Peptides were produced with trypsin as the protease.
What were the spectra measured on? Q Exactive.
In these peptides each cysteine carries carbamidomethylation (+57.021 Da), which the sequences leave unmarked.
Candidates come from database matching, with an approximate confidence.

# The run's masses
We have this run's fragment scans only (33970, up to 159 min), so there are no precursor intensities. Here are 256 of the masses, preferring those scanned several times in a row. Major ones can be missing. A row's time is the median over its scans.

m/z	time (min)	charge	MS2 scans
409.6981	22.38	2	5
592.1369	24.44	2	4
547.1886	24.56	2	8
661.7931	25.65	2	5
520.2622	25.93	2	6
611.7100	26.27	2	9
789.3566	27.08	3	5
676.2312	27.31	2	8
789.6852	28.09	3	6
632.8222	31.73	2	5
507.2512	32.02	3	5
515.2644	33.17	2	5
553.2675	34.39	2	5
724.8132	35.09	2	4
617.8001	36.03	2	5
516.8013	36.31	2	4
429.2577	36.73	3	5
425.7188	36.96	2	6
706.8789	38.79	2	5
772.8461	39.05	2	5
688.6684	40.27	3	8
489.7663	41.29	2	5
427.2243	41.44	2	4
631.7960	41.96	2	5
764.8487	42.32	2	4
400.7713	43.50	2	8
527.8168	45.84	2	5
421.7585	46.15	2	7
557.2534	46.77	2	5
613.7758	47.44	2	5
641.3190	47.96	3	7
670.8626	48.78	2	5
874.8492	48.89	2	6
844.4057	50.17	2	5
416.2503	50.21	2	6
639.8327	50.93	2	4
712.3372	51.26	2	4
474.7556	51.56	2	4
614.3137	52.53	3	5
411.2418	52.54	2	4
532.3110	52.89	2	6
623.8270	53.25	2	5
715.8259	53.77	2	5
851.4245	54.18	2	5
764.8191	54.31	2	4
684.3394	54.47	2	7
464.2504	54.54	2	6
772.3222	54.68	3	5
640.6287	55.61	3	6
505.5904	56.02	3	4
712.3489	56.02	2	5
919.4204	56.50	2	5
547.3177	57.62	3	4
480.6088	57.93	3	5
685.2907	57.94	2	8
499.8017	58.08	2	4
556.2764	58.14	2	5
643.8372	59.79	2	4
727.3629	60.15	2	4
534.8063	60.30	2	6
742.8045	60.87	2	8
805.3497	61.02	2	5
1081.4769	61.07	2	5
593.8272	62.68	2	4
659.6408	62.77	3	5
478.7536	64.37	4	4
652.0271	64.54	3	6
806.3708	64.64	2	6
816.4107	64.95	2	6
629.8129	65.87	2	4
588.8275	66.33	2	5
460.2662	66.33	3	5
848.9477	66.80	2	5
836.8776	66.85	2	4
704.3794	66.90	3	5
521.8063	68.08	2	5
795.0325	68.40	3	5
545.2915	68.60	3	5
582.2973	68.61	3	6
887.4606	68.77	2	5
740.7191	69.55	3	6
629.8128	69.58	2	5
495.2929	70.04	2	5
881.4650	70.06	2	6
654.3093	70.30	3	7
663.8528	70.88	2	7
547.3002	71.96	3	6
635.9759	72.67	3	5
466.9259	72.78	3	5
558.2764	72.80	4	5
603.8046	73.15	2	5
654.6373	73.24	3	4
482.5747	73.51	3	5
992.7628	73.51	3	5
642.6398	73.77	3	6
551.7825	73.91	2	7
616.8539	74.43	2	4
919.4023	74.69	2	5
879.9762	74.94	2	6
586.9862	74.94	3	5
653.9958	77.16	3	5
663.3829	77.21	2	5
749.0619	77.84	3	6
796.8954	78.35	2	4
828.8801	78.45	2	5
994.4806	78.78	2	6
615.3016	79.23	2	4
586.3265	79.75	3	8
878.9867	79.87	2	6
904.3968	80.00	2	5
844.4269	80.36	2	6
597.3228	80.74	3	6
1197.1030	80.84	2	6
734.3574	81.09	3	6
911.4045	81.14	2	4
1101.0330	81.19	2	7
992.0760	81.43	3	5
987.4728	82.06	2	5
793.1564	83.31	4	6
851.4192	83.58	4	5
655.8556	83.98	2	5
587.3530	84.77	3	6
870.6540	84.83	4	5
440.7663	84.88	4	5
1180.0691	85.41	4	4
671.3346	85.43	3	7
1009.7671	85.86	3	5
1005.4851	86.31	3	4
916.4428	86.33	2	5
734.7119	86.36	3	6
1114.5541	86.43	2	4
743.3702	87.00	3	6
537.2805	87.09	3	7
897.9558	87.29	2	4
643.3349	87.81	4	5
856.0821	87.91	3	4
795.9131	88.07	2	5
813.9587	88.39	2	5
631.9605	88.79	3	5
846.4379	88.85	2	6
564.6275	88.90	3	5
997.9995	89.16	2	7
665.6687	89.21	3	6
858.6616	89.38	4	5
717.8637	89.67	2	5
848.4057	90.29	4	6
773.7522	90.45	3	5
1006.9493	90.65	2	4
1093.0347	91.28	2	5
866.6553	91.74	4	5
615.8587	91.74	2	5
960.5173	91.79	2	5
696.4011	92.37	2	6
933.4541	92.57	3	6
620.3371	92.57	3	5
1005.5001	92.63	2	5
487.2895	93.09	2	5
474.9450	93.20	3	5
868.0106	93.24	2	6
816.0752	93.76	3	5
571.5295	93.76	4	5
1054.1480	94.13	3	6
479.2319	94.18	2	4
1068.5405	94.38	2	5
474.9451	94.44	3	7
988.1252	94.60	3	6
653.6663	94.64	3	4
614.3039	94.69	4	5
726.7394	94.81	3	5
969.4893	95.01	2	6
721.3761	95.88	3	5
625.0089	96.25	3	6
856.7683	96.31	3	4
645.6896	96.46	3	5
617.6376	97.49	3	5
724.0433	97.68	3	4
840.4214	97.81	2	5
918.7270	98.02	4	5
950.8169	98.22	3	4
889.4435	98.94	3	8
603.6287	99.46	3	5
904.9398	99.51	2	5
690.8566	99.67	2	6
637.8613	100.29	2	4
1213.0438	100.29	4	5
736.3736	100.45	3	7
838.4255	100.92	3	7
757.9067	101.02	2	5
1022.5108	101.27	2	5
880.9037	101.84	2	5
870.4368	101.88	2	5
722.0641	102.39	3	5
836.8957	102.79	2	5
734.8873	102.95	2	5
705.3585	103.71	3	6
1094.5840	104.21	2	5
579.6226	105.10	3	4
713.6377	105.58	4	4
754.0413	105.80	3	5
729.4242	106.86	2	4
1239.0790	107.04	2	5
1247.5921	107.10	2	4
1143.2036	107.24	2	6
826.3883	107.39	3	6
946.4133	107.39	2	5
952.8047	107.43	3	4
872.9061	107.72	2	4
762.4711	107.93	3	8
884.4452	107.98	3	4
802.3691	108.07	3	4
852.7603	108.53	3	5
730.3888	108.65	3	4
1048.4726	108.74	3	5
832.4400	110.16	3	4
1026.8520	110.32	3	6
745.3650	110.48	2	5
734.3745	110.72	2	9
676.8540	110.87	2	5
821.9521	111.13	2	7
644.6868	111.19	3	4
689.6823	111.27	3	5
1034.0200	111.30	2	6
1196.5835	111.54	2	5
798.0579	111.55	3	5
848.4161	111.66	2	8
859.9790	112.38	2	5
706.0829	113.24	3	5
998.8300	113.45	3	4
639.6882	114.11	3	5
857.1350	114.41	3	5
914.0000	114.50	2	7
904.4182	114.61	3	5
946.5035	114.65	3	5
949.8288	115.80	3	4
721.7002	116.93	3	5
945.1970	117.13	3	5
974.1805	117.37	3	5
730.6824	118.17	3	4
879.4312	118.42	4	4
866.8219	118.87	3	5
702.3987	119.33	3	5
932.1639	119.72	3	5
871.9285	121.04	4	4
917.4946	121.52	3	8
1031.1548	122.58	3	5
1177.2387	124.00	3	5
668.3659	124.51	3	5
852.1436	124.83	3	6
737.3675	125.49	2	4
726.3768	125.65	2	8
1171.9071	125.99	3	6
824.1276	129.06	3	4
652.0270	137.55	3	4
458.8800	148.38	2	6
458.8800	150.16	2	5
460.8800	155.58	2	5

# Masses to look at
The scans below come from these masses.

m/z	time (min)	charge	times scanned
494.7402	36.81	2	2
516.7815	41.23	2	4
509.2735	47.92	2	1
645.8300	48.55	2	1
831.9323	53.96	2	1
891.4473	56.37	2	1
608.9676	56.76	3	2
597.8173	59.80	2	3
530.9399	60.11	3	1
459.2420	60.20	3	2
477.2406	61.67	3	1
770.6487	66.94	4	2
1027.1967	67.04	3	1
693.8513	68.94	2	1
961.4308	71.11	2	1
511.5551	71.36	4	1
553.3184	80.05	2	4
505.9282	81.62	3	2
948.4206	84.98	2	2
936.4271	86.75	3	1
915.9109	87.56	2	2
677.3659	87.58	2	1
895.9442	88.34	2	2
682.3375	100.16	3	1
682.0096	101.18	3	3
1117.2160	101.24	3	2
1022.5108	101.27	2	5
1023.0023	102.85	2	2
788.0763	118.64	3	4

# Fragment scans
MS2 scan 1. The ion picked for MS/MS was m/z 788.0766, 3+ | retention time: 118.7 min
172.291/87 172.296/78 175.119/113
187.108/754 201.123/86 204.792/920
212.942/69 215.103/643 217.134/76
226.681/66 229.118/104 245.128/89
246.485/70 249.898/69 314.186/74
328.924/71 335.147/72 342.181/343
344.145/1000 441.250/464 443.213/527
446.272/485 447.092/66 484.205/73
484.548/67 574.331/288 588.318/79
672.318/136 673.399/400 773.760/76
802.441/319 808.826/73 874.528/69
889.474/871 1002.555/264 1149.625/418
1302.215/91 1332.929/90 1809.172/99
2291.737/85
Top candidate: DVEVVCAPPFVFLSEVQGSLR[Methyl]
Reliability: weak
Ions assigned:
| m/z | ion |
|---|---|
| 446.272 | y4 |
| 574.331 | y5 |
| 673.399 | y6 |
| 802.441 | y7 |
| 889.474 | y8 |
| 1002.555 | y9 |
| 1149.625 | y10 |
| 215.103 | b2 |
| 344.145 | b3 |
| 443.213 | b4 |
| 187.108 | a2 |
| 201.123 | internal LS |
| 217.134 | internal PF-CO |
| 229.118 | internal VE |
| 245.128 | internal PF |
| 342.181 | internal PPF |
| 441.250 | internal PPFV |
| 588.318 | internal PPFVF |

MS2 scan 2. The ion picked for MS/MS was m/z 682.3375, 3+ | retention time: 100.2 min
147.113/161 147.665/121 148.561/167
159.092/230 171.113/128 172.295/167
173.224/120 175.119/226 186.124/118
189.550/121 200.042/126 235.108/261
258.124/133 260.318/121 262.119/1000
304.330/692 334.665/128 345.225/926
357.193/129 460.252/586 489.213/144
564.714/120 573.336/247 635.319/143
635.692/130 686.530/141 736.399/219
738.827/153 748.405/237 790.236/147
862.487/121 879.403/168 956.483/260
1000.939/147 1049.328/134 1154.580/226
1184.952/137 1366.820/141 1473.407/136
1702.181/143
Top candidate: FNVWALCPTGYYLN[Deamidated]GLR
Reliability: very strong
Ions assigned:
| m/z | ion |
|---|---|
| 175.119 | y1 |
| 345.225 | y3 |
| 460.252 | y4 |
| 573.336 | y5 |
| 736.399 | y6 |
| 956.483 | y8 |
| 1154.580 | y10 |
| 262.119 | b2 |
| 171.113 | internal GL |
| 258.124 | internal WA |
| 357.193 | internal VWA |
| 159.092 | imm. W |

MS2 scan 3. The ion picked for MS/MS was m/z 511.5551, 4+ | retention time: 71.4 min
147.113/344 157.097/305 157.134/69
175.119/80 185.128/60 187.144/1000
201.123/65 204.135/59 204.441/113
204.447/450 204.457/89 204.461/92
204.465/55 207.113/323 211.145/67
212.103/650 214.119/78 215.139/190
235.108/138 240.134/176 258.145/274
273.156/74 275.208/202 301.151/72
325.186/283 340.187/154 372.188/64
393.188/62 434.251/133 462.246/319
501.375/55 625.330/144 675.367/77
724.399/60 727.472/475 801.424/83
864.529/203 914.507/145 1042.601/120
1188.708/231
Top candidate: GVTIASGGVLPNIHPELLKK
Reliability: strong
Ions assigned:
| m/z | ion |
|---|---|
| 147.113 | y1 |
| 275.208 | y2 |
| 501.375 | y4 |
| 727.472 | y6 |
| 864.529 | y7 |
| 1188.708 | y10 |
| 157.097 | b2 |
| 258.145 | b3 |
| 240.134 | b3-H2O |
| 625.330 | b8-H2O |
| 724.399 | b9-H2O |
| 214.119 | internal GGV |
| 301.151 | internal SGGV |
| 325.186 | internal LPN |
| 340.187 | internal PEL |
| 462.246 | internal PNIH |

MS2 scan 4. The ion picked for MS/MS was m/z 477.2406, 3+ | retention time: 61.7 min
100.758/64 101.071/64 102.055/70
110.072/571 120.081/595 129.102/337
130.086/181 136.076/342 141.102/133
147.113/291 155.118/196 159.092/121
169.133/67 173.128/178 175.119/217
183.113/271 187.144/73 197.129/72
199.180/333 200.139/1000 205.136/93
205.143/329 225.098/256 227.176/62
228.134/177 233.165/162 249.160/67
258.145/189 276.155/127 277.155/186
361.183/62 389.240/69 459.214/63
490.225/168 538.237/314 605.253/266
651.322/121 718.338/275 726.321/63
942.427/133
Top candidate: NILFSHLDEGER
Reliability: very strong
Ions assigned:
| m/z | ion |
|---|---|
| 175.119 | y1 |
| 361.183 | y3 |
| 490.225 | y4 |
| 605.253 | y5 |
| 718.338 | y6 |
| 942.427 | y8 |
| 228.134 | b2 |
| 200.139 | a2 |
| 199.180 | internal IL-CO |
| 225.098 | internal SH |
| 227.176 | internal IL |
| 102.055 | imm. E |
| 110.072 | imm. H |
| 120.081 | imm. F |

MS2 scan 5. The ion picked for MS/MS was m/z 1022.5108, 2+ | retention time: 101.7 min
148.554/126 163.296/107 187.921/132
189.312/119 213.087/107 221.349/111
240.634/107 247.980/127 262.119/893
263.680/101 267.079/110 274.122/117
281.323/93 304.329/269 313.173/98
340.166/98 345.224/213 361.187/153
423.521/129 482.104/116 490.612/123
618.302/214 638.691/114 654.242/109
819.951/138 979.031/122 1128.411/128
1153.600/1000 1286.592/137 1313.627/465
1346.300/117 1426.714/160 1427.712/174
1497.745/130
Against scan 2, this peptide measures about 0.98 Da lighter. Recurring here: that scan's b2 and y3. Shifted by that mass: that scan's y10 to 1153.600.
Top candidate: FNVWALCPTGYYLNGLR
Reliability: strong
Ions assigned:
| m/z | ion |
|---|---|
| 345.224 | y3 |
| 1153.600 | y10 |
| 1313.627 | y11 |
| 1426.714 | y12 |
| 1497.745 | y13 |
| 262.119 | b2 |
| 361.187 | b3 |
| 618.302 | b5 |
| 274.122 | internal LC |
| 1427.712 | y12 isotope |

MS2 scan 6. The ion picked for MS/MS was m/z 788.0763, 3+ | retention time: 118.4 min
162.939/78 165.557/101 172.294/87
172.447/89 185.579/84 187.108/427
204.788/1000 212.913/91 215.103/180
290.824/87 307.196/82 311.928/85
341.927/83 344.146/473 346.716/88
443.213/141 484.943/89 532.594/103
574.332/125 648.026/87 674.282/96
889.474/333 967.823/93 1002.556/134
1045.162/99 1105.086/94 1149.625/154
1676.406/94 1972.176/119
Top candidate: DVEVVCAPPFVFLSEVQGSLR[Methyl]
Reliability: very weak
Ions assigned:
| m/z | ion |
|---|---|
| 574.332 | y5 |
| 889.474 | y8 |
| 1002.556 | y9 |
| 1149.625 | y10 |
| 215.103 | b2 |
| 344.146 | b3 |
| 443.213 | b4 |
| 187.108 | a2 |

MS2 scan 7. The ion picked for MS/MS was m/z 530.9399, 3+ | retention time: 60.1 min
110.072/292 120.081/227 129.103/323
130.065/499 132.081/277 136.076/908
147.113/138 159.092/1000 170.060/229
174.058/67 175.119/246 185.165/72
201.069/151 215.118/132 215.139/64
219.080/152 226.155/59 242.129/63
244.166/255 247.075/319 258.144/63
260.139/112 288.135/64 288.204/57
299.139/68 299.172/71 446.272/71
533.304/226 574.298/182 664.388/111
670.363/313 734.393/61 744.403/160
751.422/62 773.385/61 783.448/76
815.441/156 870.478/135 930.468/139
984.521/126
Top candidate: WTGVYNSLHSGLTR
Reliability: very strong
Ions assigned:
| m/z | ion |
|---|---|
| 175.119 | y1 |
| 446.272 | y4 |
| 533.304 | y5 |
| 670.363 | y6 |
| 783.448 | y7 |
| 870.478 | y8 |
| 984.521 | y9 |
| 574.298 | y10++ |
| 288.135 | b2 |
| 260.139 | a2 |
| 215.139 | internal LT |
| 258.144 | internal TGV |
| 110.072 | imm. H |
| 136.076 | imm. Y |
| 159.092 | imm. W |

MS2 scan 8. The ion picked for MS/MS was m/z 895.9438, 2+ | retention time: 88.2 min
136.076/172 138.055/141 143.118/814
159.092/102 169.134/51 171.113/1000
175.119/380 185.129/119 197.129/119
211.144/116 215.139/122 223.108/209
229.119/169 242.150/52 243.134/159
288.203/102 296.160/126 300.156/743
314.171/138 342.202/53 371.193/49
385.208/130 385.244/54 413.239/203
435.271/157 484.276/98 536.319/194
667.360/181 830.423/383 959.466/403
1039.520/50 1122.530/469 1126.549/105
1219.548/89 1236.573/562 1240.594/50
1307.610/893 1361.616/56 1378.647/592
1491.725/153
Top candidate: AVELAANYEYMTFIR
Reliability: very strong
Ions assigned:
| m/z | ion |
|---|---|
| 175.119 | y1 |
| 288.203 | y2 |
| 435.271 | y3 |
| 536.319 | y4 |
| 667.360 | y5 |
| 830.423 | y6 |
| 959.466 | y7 |
| 1122.530 | y8 |
| 1236.573 | y9 |
| 1307.610 | y10 |
| 1378.647 | y11 |
| 1491.725 | y12 |
| 171.113 | b2 |
| 300.156 | b3 |
| 413.239 | b4 |
| 484.276 | b5 |
| 1219.548 | y9-NH3 |
| 1361.616 | y11-NH3 |
| 143.118 | a2 |
| 385.244 | a4 |
| 185.129 | internal LA |
| 215.139 | internal EL-CO |
| 229.119 | internal VE |
| 243.134 | internal EL |
| 296.160 | internal ELA-H2O |
| 314.171 | internal ELA |
| 342.202 | internal VEL |
| 385.208 | internal ELAA |
| 136.076 | imm. Y |

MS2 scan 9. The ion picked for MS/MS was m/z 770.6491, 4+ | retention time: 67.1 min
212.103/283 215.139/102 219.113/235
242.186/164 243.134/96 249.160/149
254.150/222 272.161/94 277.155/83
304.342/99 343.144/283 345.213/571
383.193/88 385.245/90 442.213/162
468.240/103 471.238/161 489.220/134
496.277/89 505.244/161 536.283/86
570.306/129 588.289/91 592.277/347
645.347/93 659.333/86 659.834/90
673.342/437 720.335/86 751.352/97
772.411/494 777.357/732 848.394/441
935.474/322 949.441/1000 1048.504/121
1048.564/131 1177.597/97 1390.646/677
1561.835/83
Top candidate: ALVDHHVYLEGTLLKPNMVTAGQSCPTK
Reliability: very strong
Ions assigned:
| m/z | ion |
|---|---|
| 345.213 | y3 |
| 505.244 | y4 |
| 592.277 | y5 |
| 720.335 | y6 |
| 777.357 | y7 |
| 848.394 | y8 |
| 949.441 | y9 |
| 1048.504 | y10 |
| 1390.646 | y13 |
| 536.283 | b5 |
| 673.342 | b6 |
| 772.411 | b7 |
| 935.474 | b8 |
| 468.240 | b8++ |
| 1048.564 | b9 |
| 1177.597 | b10 |
| 1561.835 | b14 |
| 659.333 | b12-H2O++ |
| 645.347 | a6 |
| 212.103 | internal PN |
| 215.139 | internal TL |
| 242.186 | internal LK |
| 243.134 | internal LE |
| 249.160 | internal YL-CO |
| 254.150 | internal GTL-H2O |
| 272.161 | internal GTL |
| 277.155 | internal YL |
| 343.144 | internal PNM |
| 385.245 | internal GTLL |
| 442.213 | internal PNMV |
| 471.238 | internal KPNM |
| 489.220 | internal VDHH |
| 659.834 | b12-H2O++ isotope |

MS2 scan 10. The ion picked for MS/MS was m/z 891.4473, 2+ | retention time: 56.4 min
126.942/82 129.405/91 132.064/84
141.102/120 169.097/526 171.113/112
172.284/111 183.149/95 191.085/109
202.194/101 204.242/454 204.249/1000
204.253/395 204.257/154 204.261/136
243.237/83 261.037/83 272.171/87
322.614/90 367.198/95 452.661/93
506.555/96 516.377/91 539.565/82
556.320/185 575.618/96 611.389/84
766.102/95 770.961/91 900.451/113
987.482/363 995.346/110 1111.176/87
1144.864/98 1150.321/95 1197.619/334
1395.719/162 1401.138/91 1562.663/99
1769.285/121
Top candidate: SMPAPTPISTQDGINPR
Reliability: strong
Ions assigned:
| m/z | ion |
|---|---|
| 272.171 | y2 |
| 556.320 | y5 |
| 900.451 | y8 |
| 987.482 | y9 |
| 1197.619 | y11 |
| 1395.719 | y13 |
| 191.085 | a2 |
| 367.198 | internal PAPT |

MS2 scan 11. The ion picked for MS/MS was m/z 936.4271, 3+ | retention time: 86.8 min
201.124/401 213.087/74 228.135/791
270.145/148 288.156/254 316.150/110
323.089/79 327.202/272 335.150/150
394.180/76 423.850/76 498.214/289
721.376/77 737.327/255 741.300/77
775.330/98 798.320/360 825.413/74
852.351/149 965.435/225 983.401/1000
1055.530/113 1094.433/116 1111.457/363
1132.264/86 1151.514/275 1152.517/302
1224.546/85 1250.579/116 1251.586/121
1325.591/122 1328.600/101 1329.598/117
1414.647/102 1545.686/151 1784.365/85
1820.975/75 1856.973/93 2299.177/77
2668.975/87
Top candidate: SISMTSFTQQEIETLQGQGNEYCR
Reliability: strong
Ions assigned:
| m/z | ion |
|---|---|
| 335.150 | y2 |
| 498.214 | y3 |
| 741.300 | y5 |
| 798.320 | y6 |
| 983.401 | y8 |
| 1111.457 | y9 |
| 1224.546 | y10 |
| 1325.591 | y11 |
| 201.124 | b2 |
| 288.156 | b3 |
| 1094.433 | y9-NH3 |
| 270.145 | b3-H2O |
| 965.435 | b9-H2O |
Likely also present: VQVMYVWIDGTGESMR [z=2] - b2 228.135, b3 327.202, y7 737.327, y8 852.351, y10 1151.514, y11 1250.579

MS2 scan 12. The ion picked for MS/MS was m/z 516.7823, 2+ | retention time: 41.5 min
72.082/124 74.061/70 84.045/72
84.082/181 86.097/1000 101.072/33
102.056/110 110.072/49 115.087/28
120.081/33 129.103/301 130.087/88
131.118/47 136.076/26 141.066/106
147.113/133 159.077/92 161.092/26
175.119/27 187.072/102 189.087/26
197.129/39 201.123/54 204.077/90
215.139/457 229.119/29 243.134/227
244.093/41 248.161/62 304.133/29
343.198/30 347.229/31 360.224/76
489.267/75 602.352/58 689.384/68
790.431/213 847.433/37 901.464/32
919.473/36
Top candidate: LETSIENVK
Reliability: very strong
Ions assigned:
| m/z | ion |
|---|---|
| 147.113 | y1 |
| 360.224 | y3 |
| 489.267 | y4 |
| 602.352 | y5 |
| 689.384 | y6 |
| 790.431 | y7 |
| 919.473 | y8 |
| 243.134 | b2 |
| 129.103 | y1-H2O |
| 130.087 | y1-NH3 |
| 343.198 | y3-NH3 |
| 901.464 | y8-H2O |
| 215.139 | a2 |
| 161.092 | internal TS-CO |
| 189.087 | internal TS |
| 201.123 | internal SI |
| 244.093 | internal EN |
| 72.082 | imm. V |
| 74.061 | imm. T |
| 84.045 | imm. E-H2O |
| 84.082 | imm. K-NH3 |
| 86.097 | imm. L/I |
| 102.056 | imm. E |

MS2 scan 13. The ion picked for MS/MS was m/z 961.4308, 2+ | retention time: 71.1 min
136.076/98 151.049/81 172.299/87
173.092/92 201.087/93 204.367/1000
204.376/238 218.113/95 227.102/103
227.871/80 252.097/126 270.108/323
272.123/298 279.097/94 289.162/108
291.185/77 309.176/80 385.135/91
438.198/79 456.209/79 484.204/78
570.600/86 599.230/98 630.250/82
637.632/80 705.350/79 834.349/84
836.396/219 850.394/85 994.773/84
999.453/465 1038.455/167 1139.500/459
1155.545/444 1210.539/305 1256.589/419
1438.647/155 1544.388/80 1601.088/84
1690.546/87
Top candidate: DGPDVDIATGMSGPEFDAK
Reliability: strong
Ions assigned:
| m/z | ion |
|---|---|
| 850.394 | y8 |
| 1038.455 | y10 |
| 1139.500 | y11 |
| 1210.539 | y12 |
| 1438.647 | y14 |
| 270.108 | b3 |
| 385.135 | b4 |
| 484.204 | b5 |
| 599.230 | b6 |
| 252.097 | b3-H2O |
| 456.209 | a5 |

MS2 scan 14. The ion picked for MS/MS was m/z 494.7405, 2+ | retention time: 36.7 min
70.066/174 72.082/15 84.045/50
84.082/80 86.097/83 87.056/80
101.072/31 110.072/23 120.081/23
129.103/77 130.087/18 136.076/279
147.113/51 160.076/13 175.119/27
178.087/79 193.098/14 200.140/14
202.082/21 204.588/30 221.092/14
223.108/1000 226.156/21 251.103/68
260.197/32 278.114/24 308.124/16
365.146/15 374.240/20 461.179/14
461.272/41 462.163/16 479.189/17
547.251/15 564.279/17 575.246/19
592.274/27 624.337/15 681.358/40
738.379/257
Top candidate: SYGGYSNIK
Reliability: very strong
Ions assigned:
| m/z | ion |
|---|---|
| 147.113 | y1 |
| 260.197 | y2 |
| 374.240 | y3 |
| 461.272 | y4 |
| 624.337 | y5 |
| 681.358 | y6 |
| 738.379 | y7 |
| 251.103 | b2 |
| 308.124 | b3 |
| 365.146 | b4 |
| 129.103 | y1-H2O |
| 130.087 | y1-NH3 |
| 223.108 | a2 |
| 193.098 | internal YG-CO |
| 202.082 | internal SN |
| 221.092 | internal YG |
| 278.114 | internal YGG |
| 84.082 | imm. K-NH3 |
| 86.097 | imm. L/I |
| 87.056 | imm. N |
| 136.076 | imm. Y |

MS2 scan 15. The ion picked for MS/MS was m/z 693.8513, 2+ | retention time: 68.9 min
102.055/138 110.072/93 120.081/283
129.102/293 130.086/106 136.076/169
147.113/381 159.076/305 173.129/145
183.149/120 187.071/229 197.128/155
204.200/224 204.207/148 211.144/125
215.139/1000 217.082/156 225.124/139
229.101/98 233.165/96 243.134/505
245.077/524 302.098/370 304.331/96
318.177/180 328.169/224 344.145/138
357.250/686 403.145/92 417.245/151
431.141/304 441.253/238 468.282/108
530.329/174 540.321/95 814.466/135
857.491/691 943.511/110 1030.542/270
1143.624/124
Top candidate: DADEVPMVLVGNK
Reliability: very strong
Ions assigned:
| m/z | ion |
|---|---|
| 147.113 | y1 |
| 318.177 | y3 |
| 417.245 | y4 |
| 530.329 | y5 |
| 857.491 | y8 |
| 187.071 | b2 |
| 302.098 | b3 |
| 431.141 | b4 |
| 129.102 | y1-H2O |
| 130.086 | y1-NH3 |
| 159.076 | a2 |
| 403.145 | a4 |
| 328.169 | internal VPM |
| 344.145 | internal DEV |
| 441.253 | internal PMVL |
| 540.321 | internal PMVLV |
| 102.055 | imm. E |

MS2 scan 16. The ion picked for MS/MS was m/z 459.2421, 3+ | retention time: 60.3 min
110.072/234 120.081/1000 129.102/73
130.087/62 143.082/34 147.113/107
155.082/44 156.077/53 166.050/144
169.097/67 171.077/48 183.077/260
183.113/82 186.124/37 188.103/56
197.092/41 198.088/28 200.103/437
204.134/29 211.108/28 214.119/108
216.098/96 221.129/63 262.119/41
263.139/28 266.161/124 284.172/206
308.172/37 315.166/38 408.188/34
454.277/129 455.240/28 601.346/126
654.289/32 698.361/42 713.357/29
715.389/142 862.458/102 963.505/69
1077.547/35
Top candidate: none found

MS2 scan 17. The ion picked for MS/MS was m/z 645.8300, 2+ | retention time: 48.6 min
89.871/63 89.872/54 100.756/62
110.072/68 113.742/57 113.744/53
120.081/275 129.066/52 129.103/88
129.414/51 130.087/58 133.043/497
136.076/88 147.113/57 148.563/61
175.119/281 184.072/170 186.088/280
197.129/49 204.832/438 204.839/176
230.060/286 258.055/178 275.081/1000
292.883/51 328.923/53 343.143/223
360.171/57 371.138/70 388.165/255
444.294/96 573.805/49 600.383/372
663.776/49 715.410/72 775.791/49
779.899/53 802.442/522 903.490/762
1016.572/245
Top candidate: CNITSDGVAVVR
Reliability: very strong
Ions assigned:
| m/z | ion |
|---|---|
| 175.119 | y1 |
| 444.294 | y4 |
| 600.383 | y6 |
| 715.410 | y7 |
| 802.442 | y8 |
| 903.490 | y9 |
| 1016.572 | y10 |
| 275.081 | b2 |
| 388.165 | b3 |
| 258.055 | b2-NH3 |
| 371.138 | b3-NH3 |
| 133.043 | a1 |
| 360.171 | a3 |

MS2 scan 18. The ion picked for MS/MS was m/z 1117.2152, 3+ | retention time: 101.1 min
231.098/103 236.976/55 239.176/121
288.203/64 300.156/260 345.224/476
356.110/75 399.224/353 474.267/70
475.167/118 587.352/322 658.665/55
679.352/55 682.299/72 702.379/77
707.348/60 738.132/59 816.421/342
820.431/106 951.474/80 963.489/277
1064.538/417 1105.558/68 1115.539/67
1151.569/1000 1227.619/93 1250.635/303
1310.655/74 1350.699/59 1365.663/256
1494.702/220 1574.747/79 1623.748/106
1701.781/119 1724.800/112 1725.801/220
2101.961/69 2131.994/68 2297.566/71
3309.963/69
Top candidate: VAIDPSTGNLHIMYITEEDVSTFNDLEGIR
Reliability: very strong
Ions assigned:
| m/z | ion |
|---|---|
| 288.203 | y2 |
| 345.224 | y3 |
| 474.267 | y4 |
| 587.352 | y5 |
| 702.379 | y6 |
| 816.421 | y7 |
| 963.489 | y8 |
| 1064.538 | y9 |
| 1151.569 | y10 |
| 1250.635 | y11 |
| 1365.663 | y12 |
| 1494.702 | y13 |
| 1623.748 | y14 |
| 1724.800 | y15 |
| 2131.994 | y18 |
| 399.224 | b4 |
| 1105.558 | b11 |
| 951.474 | b10-NH3 |
| 231.098 | internal TE |
| 300.156 | internal AID |
| 475.167 | internal TEED |
| 1725.801 | y15 isotope |

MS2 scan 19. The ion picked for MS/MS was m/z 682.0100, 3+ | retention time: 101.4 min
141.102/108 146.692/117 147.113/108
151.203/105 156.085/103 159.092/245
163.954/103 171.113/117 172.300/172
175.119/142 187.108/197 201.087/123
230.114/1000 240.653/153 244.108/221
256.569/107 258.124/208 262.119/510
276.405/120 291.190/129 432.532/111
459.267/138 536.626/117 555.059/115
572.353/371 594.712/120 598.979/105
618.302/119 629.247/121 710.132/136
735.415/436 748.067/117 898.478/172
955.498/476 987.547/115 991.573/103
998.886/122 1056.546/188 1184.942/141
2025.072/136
Compared with scan 2, the neutral mass is about 0.98 Da lighter. Shared peaks include that scan's b2 and y1. Shifted by that mass: that scan's y4 to 459.267, y5 to 572.353, y6 to 735.415, y8 to 955.498.
Top candidate: FNVWALCPTGYYLNGLR
Reliability: very strong
Ions assigned:
| m/z | ion |
|---|---|
| 175.119 | y1 |
| 459.267 | y4 |
| 572.353 | y5 |
| 735.415 | y6 |
| 898.478 | y7 |
| 955.498 | y8 |
| 1056.546 | y9 |
| 262.119 | b2 |
| 618.302 | b5 |
| 244.108 | b2-H2O |
| 159.092 | imm. W |

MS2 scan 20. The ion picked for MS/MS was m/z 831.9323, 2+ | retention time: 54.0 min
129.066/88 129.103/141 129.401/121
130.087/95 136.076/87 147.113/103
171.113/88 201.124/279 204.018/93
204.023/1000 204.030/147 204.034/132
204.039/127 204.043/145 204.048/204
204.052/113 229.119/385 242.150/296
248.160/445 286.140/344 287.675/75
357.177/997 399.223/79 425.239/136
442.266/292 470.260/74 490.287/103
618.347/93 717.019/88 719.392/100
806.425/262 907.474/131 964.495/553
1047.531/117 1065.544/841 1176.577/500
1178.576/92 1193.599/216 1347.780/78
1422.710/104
Top candidate: AGIDLQTGTSTQEITK
Reliability: very strong
Ions assigned:
| m/z | ion |
|---|---|
| 147.113 | y1 |
| 248.160 | y2 |
| 490.287 | y4 |
| 618.347 | y5 |
| 719.392 | y6 |
| 806.425 | y7 |
| 907.474 | y8 |
| 964.495 | y9 |
| 1065.544 | y10 |
| 1193.599 | y11 |
| 129.066 | b2 |
| 242.150 | b3 |
| 357.177 | b4 |
| 470.260 | b5 |
| 129.103 | y1-H2O |
| 130.087 | y1-NH3 |
| 1047.531 | y10-H2O |
| 1176.577 | y11-NH3 |
| 442.266 | a5 |
| 171.113 | internal GI |
| 201.124 | internal ID-CO |
| 229.119 | internal ID |
| 286.140 | internal GID |
| 399.223 | internal GIDL |

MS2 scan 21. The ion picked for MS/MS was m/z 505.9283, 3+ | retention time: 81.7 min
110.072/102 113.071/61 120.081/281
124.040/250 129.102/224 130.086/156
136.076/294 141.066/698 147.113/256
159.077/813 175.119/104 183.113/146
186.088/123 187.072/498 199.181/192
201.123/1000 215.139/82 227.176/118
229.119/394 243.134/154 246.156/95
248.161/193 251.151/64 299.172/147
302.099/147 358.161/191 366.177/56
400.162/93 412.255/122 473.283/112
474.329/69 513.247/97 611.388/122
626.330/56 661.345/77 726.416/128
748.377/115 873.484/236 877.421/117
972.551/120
Top candidate: GEDLEVFDHLLTK
Reliability: very strong
Ions assigned:
| m/z | ion |
|---|---|
| 147.113 | y1 |
| 248.161 | y2 |
| 474.329 | y4 |
| 611.388 | y5 |
| 726.416 | y6 |
| 873.484 | y7 |
| 972.551 | y8 |
| 187.072 | b2 |
| 302.099 | b3 |
| 129.102 | y1-H2O |
| 130.086 | y1-NH3 |
| 159.077 | a2 |
| 358.161 | internal EDL |
| 366.177 | internal DHL |
| 400.162 | internal FDH |
| 513.247 | internal FDHL |
| 110.072 | imm. H |
| 120.081 | imm. F |

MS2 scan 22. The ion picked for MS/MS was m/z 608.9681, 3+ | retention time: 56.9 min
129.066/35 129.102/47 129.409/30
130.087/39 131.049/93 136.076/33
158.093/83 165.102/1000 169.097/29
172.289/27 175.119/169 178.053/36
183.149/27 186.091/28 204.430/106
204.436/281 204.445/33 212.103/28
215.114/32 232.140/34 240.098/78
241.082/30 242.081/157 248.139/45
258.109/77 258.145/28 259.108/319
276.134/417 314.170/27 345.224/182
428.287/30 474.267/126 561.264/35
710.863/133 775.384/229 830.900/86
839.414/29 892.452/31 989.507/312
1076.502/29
Top candidate: FQESSTRPAAFEELGR
Reliability: very strong
Ions assigned:
| m/z | ion |
|---|---|
| 175.119 | y1 |
| 232.140 | y2 |
| 345.224 | y3 |
| 474.267 | y4 |
| 892.452 | y8 |
| 989.507 | y9 |
| 710.863 | y13++ |
| 775.384 | y14++ |
| 839.414 | y15++ |
| 276.134 | b2 |
| 158.093 | y1-NH3 |
| 215.114 | y2-NH3 |
| 830.900 | y15-NH3++ |
| 259.108 | b2-NH3 |
| 248.139 | a2 |
| 169.097 | internal PA |
| 240.098 | internal QE-H2O |
| 258.109 | internal QE |

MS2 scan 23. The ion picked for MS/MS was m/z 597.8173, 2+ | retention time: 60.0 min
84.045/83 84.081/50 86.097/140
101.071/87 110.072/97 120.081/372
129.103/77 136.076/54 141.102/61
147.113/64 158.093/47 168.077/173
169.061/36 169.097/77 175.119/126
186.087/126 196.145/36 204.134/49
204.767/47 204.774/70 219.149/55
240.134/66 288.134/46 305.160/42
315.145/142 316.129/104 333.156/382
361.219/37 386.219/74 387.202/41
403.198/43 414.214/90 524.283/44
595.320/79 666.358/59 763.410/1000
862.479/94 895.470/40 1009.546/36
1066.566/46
Top candidate: QGFVPAAYVSR
Reliability: very strong
Ions assigned:
| m/z | ion |
|---|---|
| 175.119 | y1 |
| 361.219 | y3 |
| 524.283 | y4 |
| 595.320 | y5 |
| 666.358 | y6 |
| 763.410 | y7 |
| 862.479 | y8 |
| 1009.546 | y9 |
| 1066.566 | y10 |
| 186.087 | b2 |
| 333.156 | b3 |
| 168.077 | b2-H2O |
| 169.061 | b2-NH3 |
| 315.145 | b3-H2O |
| 316.129 | b3-NH3 |
| 414.214 | b4-H2O |
| 101.071 | a1 |
| 158.093 | a2 |
| 305.160 | a3 |
| 141.102 | internal PA-CO |
| 169.097 | internal PA |
| 240.134 | internal PAA |
| 403.198 | internal PAAY |
| 84.045 | imm. Q-NH3 |
| 120.081 | imm. F |
| 136.076 | imm. Y |

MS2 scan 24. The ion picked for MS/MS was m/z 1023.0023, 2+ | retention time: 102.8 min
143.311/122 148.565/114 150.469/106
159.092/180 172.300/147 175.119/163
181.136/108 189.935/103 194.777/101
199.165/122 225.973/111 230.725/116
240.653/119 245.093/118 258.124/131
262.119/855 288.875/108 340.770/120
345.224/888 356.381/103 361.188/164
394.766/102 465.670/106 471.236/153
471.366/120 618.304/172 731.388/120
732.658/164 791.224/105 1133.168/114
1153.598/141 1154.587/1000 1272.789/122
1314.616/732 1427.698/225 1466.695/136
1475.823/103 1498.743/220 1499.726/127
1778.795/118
Same neutral mass as scan 2, at another charge, but 3 min later. Shared peaks include that scan's b2, y1, y3 and y10.
Top candidate: FNVWALCPTGYYLN[Deamidated]GLR
Reliability: very strong
Ions assigned:
| m/z | ion |
|---|---|
| 175.119 | y1 |
| 345.224 | y3 |
| 1154.587 | y10 |
| 1314.616 | y11 |
| 1427.698 | y12 |
| 1498.743 | y13 |
| 262.119 | b2 |
| 361.188 | b3 |
| 618.304 | b5 |
| 731.388 | b6 |
| 245.093 | b2-NH3 |
| 258.124 | internal WA |
| 471.236 | internal NVWA |
| 159.092 | imm. W |

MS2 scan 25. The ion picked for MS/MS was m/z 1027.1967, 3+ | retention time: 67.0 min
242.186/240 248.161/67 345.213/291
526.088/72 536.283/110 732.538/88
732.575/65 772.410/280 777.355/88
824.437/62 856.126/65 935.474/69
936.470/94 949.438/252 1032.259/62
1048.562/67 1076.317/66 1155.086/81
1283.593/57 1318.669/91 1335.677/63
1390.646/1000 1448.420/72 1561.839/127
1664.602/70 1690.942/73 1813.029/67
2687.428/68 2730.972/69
Same neutral mass as scan 9, at another charge and at about the same time. Recurring here: that scan's b7, b8, b9, b14, y3, y7, y9 and y13.
Top candidate: ALVDHHVYLEGTLLKPNMVTAGQSCPTK
Reliability: strong
Ions assigned:
| m/z | ion |
|---|---|
| 248.161 | y2 |
| 345.213 | y3 |
| 777.355 | y7 |
| 949.438 | y9 |
| 1390.646 | y13 |
| 536.283 | b5 |
| 772.410 | b7 |
| 935.474 | b8 |
| 1048.562 | b9 |
| 1335.677 | b12 |
| 1561.839 | b14 |
| 242.186 | internal LK |

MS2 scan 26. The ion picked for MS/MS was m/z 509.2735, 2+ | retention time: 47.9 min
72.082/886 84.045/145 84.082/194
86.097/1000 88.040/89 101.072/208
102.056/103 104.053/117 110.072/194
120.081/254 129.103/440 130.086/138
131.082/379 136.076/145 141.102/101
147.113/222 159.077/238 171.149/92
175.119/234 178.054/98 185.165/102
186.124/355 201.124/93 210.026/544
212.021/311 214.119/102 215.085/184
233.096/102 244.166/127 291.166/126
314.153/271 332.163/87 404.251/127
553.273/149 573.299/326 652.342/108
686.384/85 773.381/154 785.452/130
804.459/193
Top candidate: ASGGPLMIGSK
Reliability: strong
Not ruled out: MTVIPEATR - very weak
Ions assigned, taking the likeliest candidate:
| m/z | ion |
|---|---|
| 147.113 | y1 |
| 291.166 | y3 |
| 404.251 | y4 |
| 159.077 | b2 |
| 129.103 | y1-H2O |
| 130.086 | y1-NH3 |
| 131.082 | a2 |
| 84.082 | imm. K-NH3 |
| 86.097 | imm. L/I |
| 104.053 | imm. M |

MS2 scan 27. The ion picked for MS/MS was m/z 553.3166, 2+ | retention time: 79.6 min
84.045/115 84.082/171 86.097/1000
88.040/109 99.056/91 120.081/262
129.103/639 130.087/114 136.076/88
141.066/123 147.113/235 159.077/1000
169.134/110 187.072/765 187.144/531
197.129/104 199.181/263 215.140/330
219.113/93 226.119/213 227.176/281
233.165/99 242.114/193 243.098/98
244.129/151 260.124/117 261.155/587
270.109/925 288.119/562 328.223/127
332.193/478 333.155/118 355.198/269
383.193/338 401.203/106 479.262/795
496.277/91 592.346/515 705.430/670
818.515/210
Top candidate: DATLLIFANK
Reliability: very strong
Ions assigned:
| m/z | ion |
|---|---|
| 147.113 | y1 |
| 261.155 | y2 |
| 332.193 | y3 |
| 479.262 | y4 |
| 592.346 | y5 |
| 705.430 | y6 |
| 818.515 | y7 |
| 187.072 | b2 |
| 288.119 | b3 |
| 401.203 | b4 |
| 129.103 | y1-H2O |
| 130.087 | y1-NH3 |
| 244.129 | y2-NH3 |
| 270.109 | b3-H2O |
| 383.193 | b4-H2O |
| 496.277 | b5-H2O |
| 88.040 | a1 |
| 159.077 | a2 |
| 260.124 | a3 |
| 187.144 | internal TL-CO |
| 197.129 | internal TL-H2O |
| 199.181 | internal LL-CO |
| 215.140 | internal TL |
| 219.113 | internal FA |
| 227.176 | internal LL |
| 328.223 | internal TLL |
| 333.155 | internal FAN |
| 84.082 | imm. K-NH3 |
| 86.097 | imm. L/I |
| 120.081 | imm. F |

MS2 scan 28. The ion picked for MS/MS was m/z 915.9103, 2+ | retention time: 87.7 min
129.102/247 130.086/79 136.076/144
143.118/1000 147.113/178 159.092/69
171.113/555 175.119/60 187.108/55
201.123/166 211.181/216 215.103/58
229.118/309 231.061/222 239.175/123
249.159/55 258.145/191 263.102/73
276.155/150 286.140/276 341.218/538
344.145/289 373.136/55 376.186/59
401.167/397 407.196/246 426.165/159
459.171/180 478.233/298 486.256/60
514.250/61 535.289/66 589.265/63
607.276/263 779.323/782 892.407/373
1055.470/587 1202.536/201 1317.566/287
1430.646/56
Top candidate: GIDDLDFYIGDEAMEK
Reliability: very strong
Ions assigned:
| m/z | ion |
|---|---|
| 147.113 | y1 |
| 276.155 | y2 |
| 407.196 | y3 |
| 478.233 | y4 |
| 607.276 | y5 |
| 779.323 | y7 |
| 892.407 | y8 |
| 1055.470 | y9 |
| 1202.536 | y10 |
| 1317.566 | y11 |
| 1430.646 | y12 |
| 171.113 | b2 |
| 286.140 | b3 |
| 401.167 | b4 |
| 514.250 | b5 |
| 129.102 | y1-H2O |
| 130.086 | y1-NH3 |
| 589.265 | y5-H2O |
| 143.118 | a2 |
| 258.145 | a3 |
| 486.256 | a5 |
| 201.123 | internal ID-CO |
| 229.118 | internal ID |
| 231.061 | internal DD |
| 263.102 | internal DF |
| 344.145 | internal IDD |
| 373.136 | internal GDEA |
| 376.186 | internal LDF |
| 426.165 | internal DFY |
| 459.171 | internal DDLD |
| 136.076 | imm. Y |

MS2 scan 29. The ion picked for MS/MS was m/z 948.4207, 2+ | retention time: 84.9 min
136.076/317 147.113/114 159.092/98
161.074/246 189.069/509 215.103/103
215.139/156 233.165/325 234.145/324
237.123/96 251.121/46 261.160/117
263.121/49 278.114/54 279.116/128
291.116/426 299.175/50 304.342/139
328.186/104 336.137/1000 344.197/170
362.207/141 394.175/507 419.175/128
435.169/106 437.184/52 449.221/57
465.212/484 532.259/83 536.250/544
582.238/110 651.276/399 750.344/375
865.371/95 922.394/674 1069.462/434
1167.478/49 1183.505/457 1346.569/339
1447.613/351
Top candidate: GMFLTYNFGDVDAACSK
Reliability: very strong
Ions assigned:
| m/z | ion |
|---|---|
| 147.113 | y1 |
| 234.145 | y2 |
| 394.175 | y3 |
| 465.212 | y4 |
| 536.250 | y5 |
| 651.276 | y6 |
| 750.344 | y7 |
| 865.371 | y8 |
| 922.394 | y9 |
| 1069.462 | y10 |
| 1183.505 | y11 |
| 1346.569 | y12 |
| 1447.613 | y13 |
| 189.069 | b2 |
| 336.137 | b3 |
| 449.221 | b4 |
| 532.259 | b5-H2O |
| 161.074 | a2 |
| 215.103 | internal DV |
| 215.139 | internal LT |
| 233.165 | internal FL-CO |
| 251.121 | internal MF-CO |
| 261.160 | internal FL |
| 278.114 | internal YN |
| 279.116 | internal MF |
| 344.197 | internal FLT-H2O |
| 362.207 | internal FLT |
| 136.076 | imm. Y |

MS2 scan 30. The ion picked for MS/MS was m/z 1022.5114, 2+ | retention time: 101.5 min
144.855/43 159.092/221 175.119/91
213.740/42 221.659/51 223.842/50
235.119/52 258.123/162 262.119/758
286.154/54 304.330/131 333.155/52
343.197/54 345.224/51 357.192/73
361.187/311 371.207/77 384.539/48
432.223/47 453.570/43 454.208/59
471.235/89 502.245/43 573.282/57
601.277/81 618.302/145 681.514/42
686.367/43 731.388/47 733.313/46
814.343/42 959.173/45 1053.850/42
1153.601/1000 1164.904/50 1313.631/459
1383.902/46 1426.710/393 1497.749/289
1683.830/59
The same neutral mass as scan 19, at another charge and at about the same time. Recurring here: scan 19's b2, b5 and y1.
Top candidate: FNVWALCPTGYYLNGLR
Reliability: very strong
Ions assigned:
| m/z | ion |
|---|---|
| 175.119 | y1 |
| 345.224 | y3 |
| 1153.601 | y10 |
| 1313.631 | y11 |
| 1426.710 | y12 |
| 1497.749 | y13 |
| 1683.830 | y14 |
| 262.119 | b2 |
| 361.187 | b3 |
| 618.302 | b5 |
| 731.388 | b6 |
| 601.277 | b5-NH3 |
| 258.123 | internal WA |
| 286.154 | internal VW |
| 357.192 | internal VWA |
| 371.207 | internal WAL |
| 471.235 | internal NVWA |
| 159.092 | imm. W |

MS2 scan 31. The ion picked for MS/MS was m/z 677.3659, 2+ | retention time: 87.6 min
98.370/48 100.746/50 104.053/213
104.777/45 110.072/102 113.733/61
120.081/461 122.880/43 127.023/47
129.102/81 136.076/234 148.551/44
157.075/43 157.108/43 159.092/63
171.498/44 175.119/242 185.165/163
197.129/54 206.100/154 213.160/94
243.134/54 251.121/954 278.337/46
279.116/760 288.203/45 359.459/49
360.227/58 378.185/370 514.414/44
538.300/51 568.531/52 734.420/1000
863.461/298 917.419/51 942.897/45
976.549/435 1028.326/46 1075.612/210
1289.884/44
Top candidate: MFVLEPVSYIR
Reliability: very strong
Ions assigned:
| m/z | ion |
|---|---|
| 175.119 | y1 |
| 288.203 | y2 |
| 538.300 | y4 |
| 734.420 | y6 |
| 863.461 | y7 |
| 976.549 | y8 |
| 1075.612 | y9 |
| 279.116 | b2 |
| 378.185 | b3 |
| 157.108 | y1-H2O |
| 251.121 | a2 |
| 185.165 | internal VL-CO |
| 197.129 | internal PV |
| 213.160 | internal VL |
| 243.134 | internal LE |
| 360.227 | internal FVL |
| 104.053 | imm. M |
| 120.081 | imm. F |
| 136.076 | imm. Y |

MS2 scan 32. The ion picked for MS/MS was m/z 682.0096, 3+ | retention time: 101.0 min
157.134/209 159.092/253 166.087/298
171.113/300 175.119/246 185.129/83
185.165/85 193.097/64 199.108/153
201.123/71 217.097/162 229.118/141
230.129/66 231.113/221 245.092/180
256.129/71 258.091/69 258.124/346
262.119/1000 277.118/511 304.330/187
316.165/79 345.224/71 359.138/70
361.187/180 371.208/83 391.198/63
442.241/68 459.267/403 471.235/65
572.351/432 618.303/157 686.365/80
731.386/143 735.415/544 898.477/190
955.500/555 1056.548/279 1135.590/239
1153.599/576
Same neutral mass as scan 5, at another charge. Shared peaks include scan 5's b2, b3, b5, y3 and y10.
Top candidate: FNVWALCPTGYYLNGLR
Reliability: very strong
Ions assigned:
| m/z | ion |
|---|---|
| 175.119 | y1 |
| 345.224 | y3 |
| 459.267 | y4 |
| 572.351 | y5 |
| 735.415 | y6 |
| 898.477 | y7 |
| 955.500 | y8 |
| 1056.548 | y9 |
| 1153.599 | y10 |
| 262.119 | b2 |
| 361.187 | b3 |
| 618.303 | b5 |
| 731.386 | b6 |
| 442.241 | y4-NH3 |
| 1135.590 | y10-H2O |
| 245.092 | b2-NH3 |
| 157.134 | internal AL-CO |
| 171.113 | internal GL |
| 185.129 | internal AL |
| 199.108 | internal PT |
| 230.129 | internal WA-CO |
| 256.129 | internal PTG |
| 258.091 | internal CP |
| 258.124 | internal WA |
| 359.138 | internal CPT |
| 371.208 | internal WAL |
| 391.198 | internal YLN |
| 471.235 | internal NVWA |
| 159.092 | imm. W |

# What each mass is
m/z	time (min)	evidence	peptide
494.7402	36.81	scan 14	SYGGYSNIK
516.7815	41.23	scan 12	LETSIENVK
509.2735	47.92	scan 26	ASGGPLMIGSK
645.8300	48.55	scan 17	CNITSDGVAVVR
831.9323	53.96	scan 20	AGIDLQTGTSTQEITK
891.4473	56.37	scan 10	SMPAPTPISTQDGINPR
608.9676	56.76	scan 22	FQESSTRPAAFEELGR
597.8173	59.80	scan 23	QGFVPAAYVSR
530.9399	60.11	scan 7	WTGVYNSLHSGLTR
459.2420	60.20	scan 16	unknown
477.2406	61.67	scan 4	NILFSHLDEGER
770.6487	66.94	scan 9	ALVDHHVYLEGTLLKPNMVTAGQSCPTK
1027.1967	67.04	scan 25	ALVDHHVYLEGTLLKPNMVTAGQSCPTK
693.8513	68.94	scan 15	DADEVPMVLVGNK
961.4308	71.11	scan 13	DGPDVDIATGMSGPEFDAK
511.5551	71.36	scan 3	GVTIASGGVLPNIHPELLKK
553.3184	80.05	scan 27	DATLLIFANK
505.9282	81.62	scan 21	GEDLEVFDHLLTK
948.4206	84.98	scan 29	GMFLTYNFGDVDAACSK
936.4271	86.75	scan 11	SISMTSFTQQEIETLQGQGNEYCR
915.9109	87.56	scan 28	GIDDLDFYIGDEAMEK
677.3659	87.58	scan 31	MFVLEPVSYIR
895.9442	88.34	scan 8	AVELAANYEYMTFIR
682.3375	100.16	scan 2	FNVWALCPTGYYLN[Deamidated]GLR
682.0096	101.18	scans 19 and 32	FNVWALCPTGYYLNGLR
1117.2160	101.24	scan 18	VAIDPSTGNLHIMYITEEDVSTFNDLEGIR
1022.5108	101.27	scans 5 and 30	FNVWALCPTGYYLNGLR
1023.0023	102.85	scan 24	FNVWALCPTGYYLN[Deamidated]GLR
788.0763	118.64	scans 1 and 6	DVEVVCAPPFVFLSEVQGSLR[Methyl] (uncertain)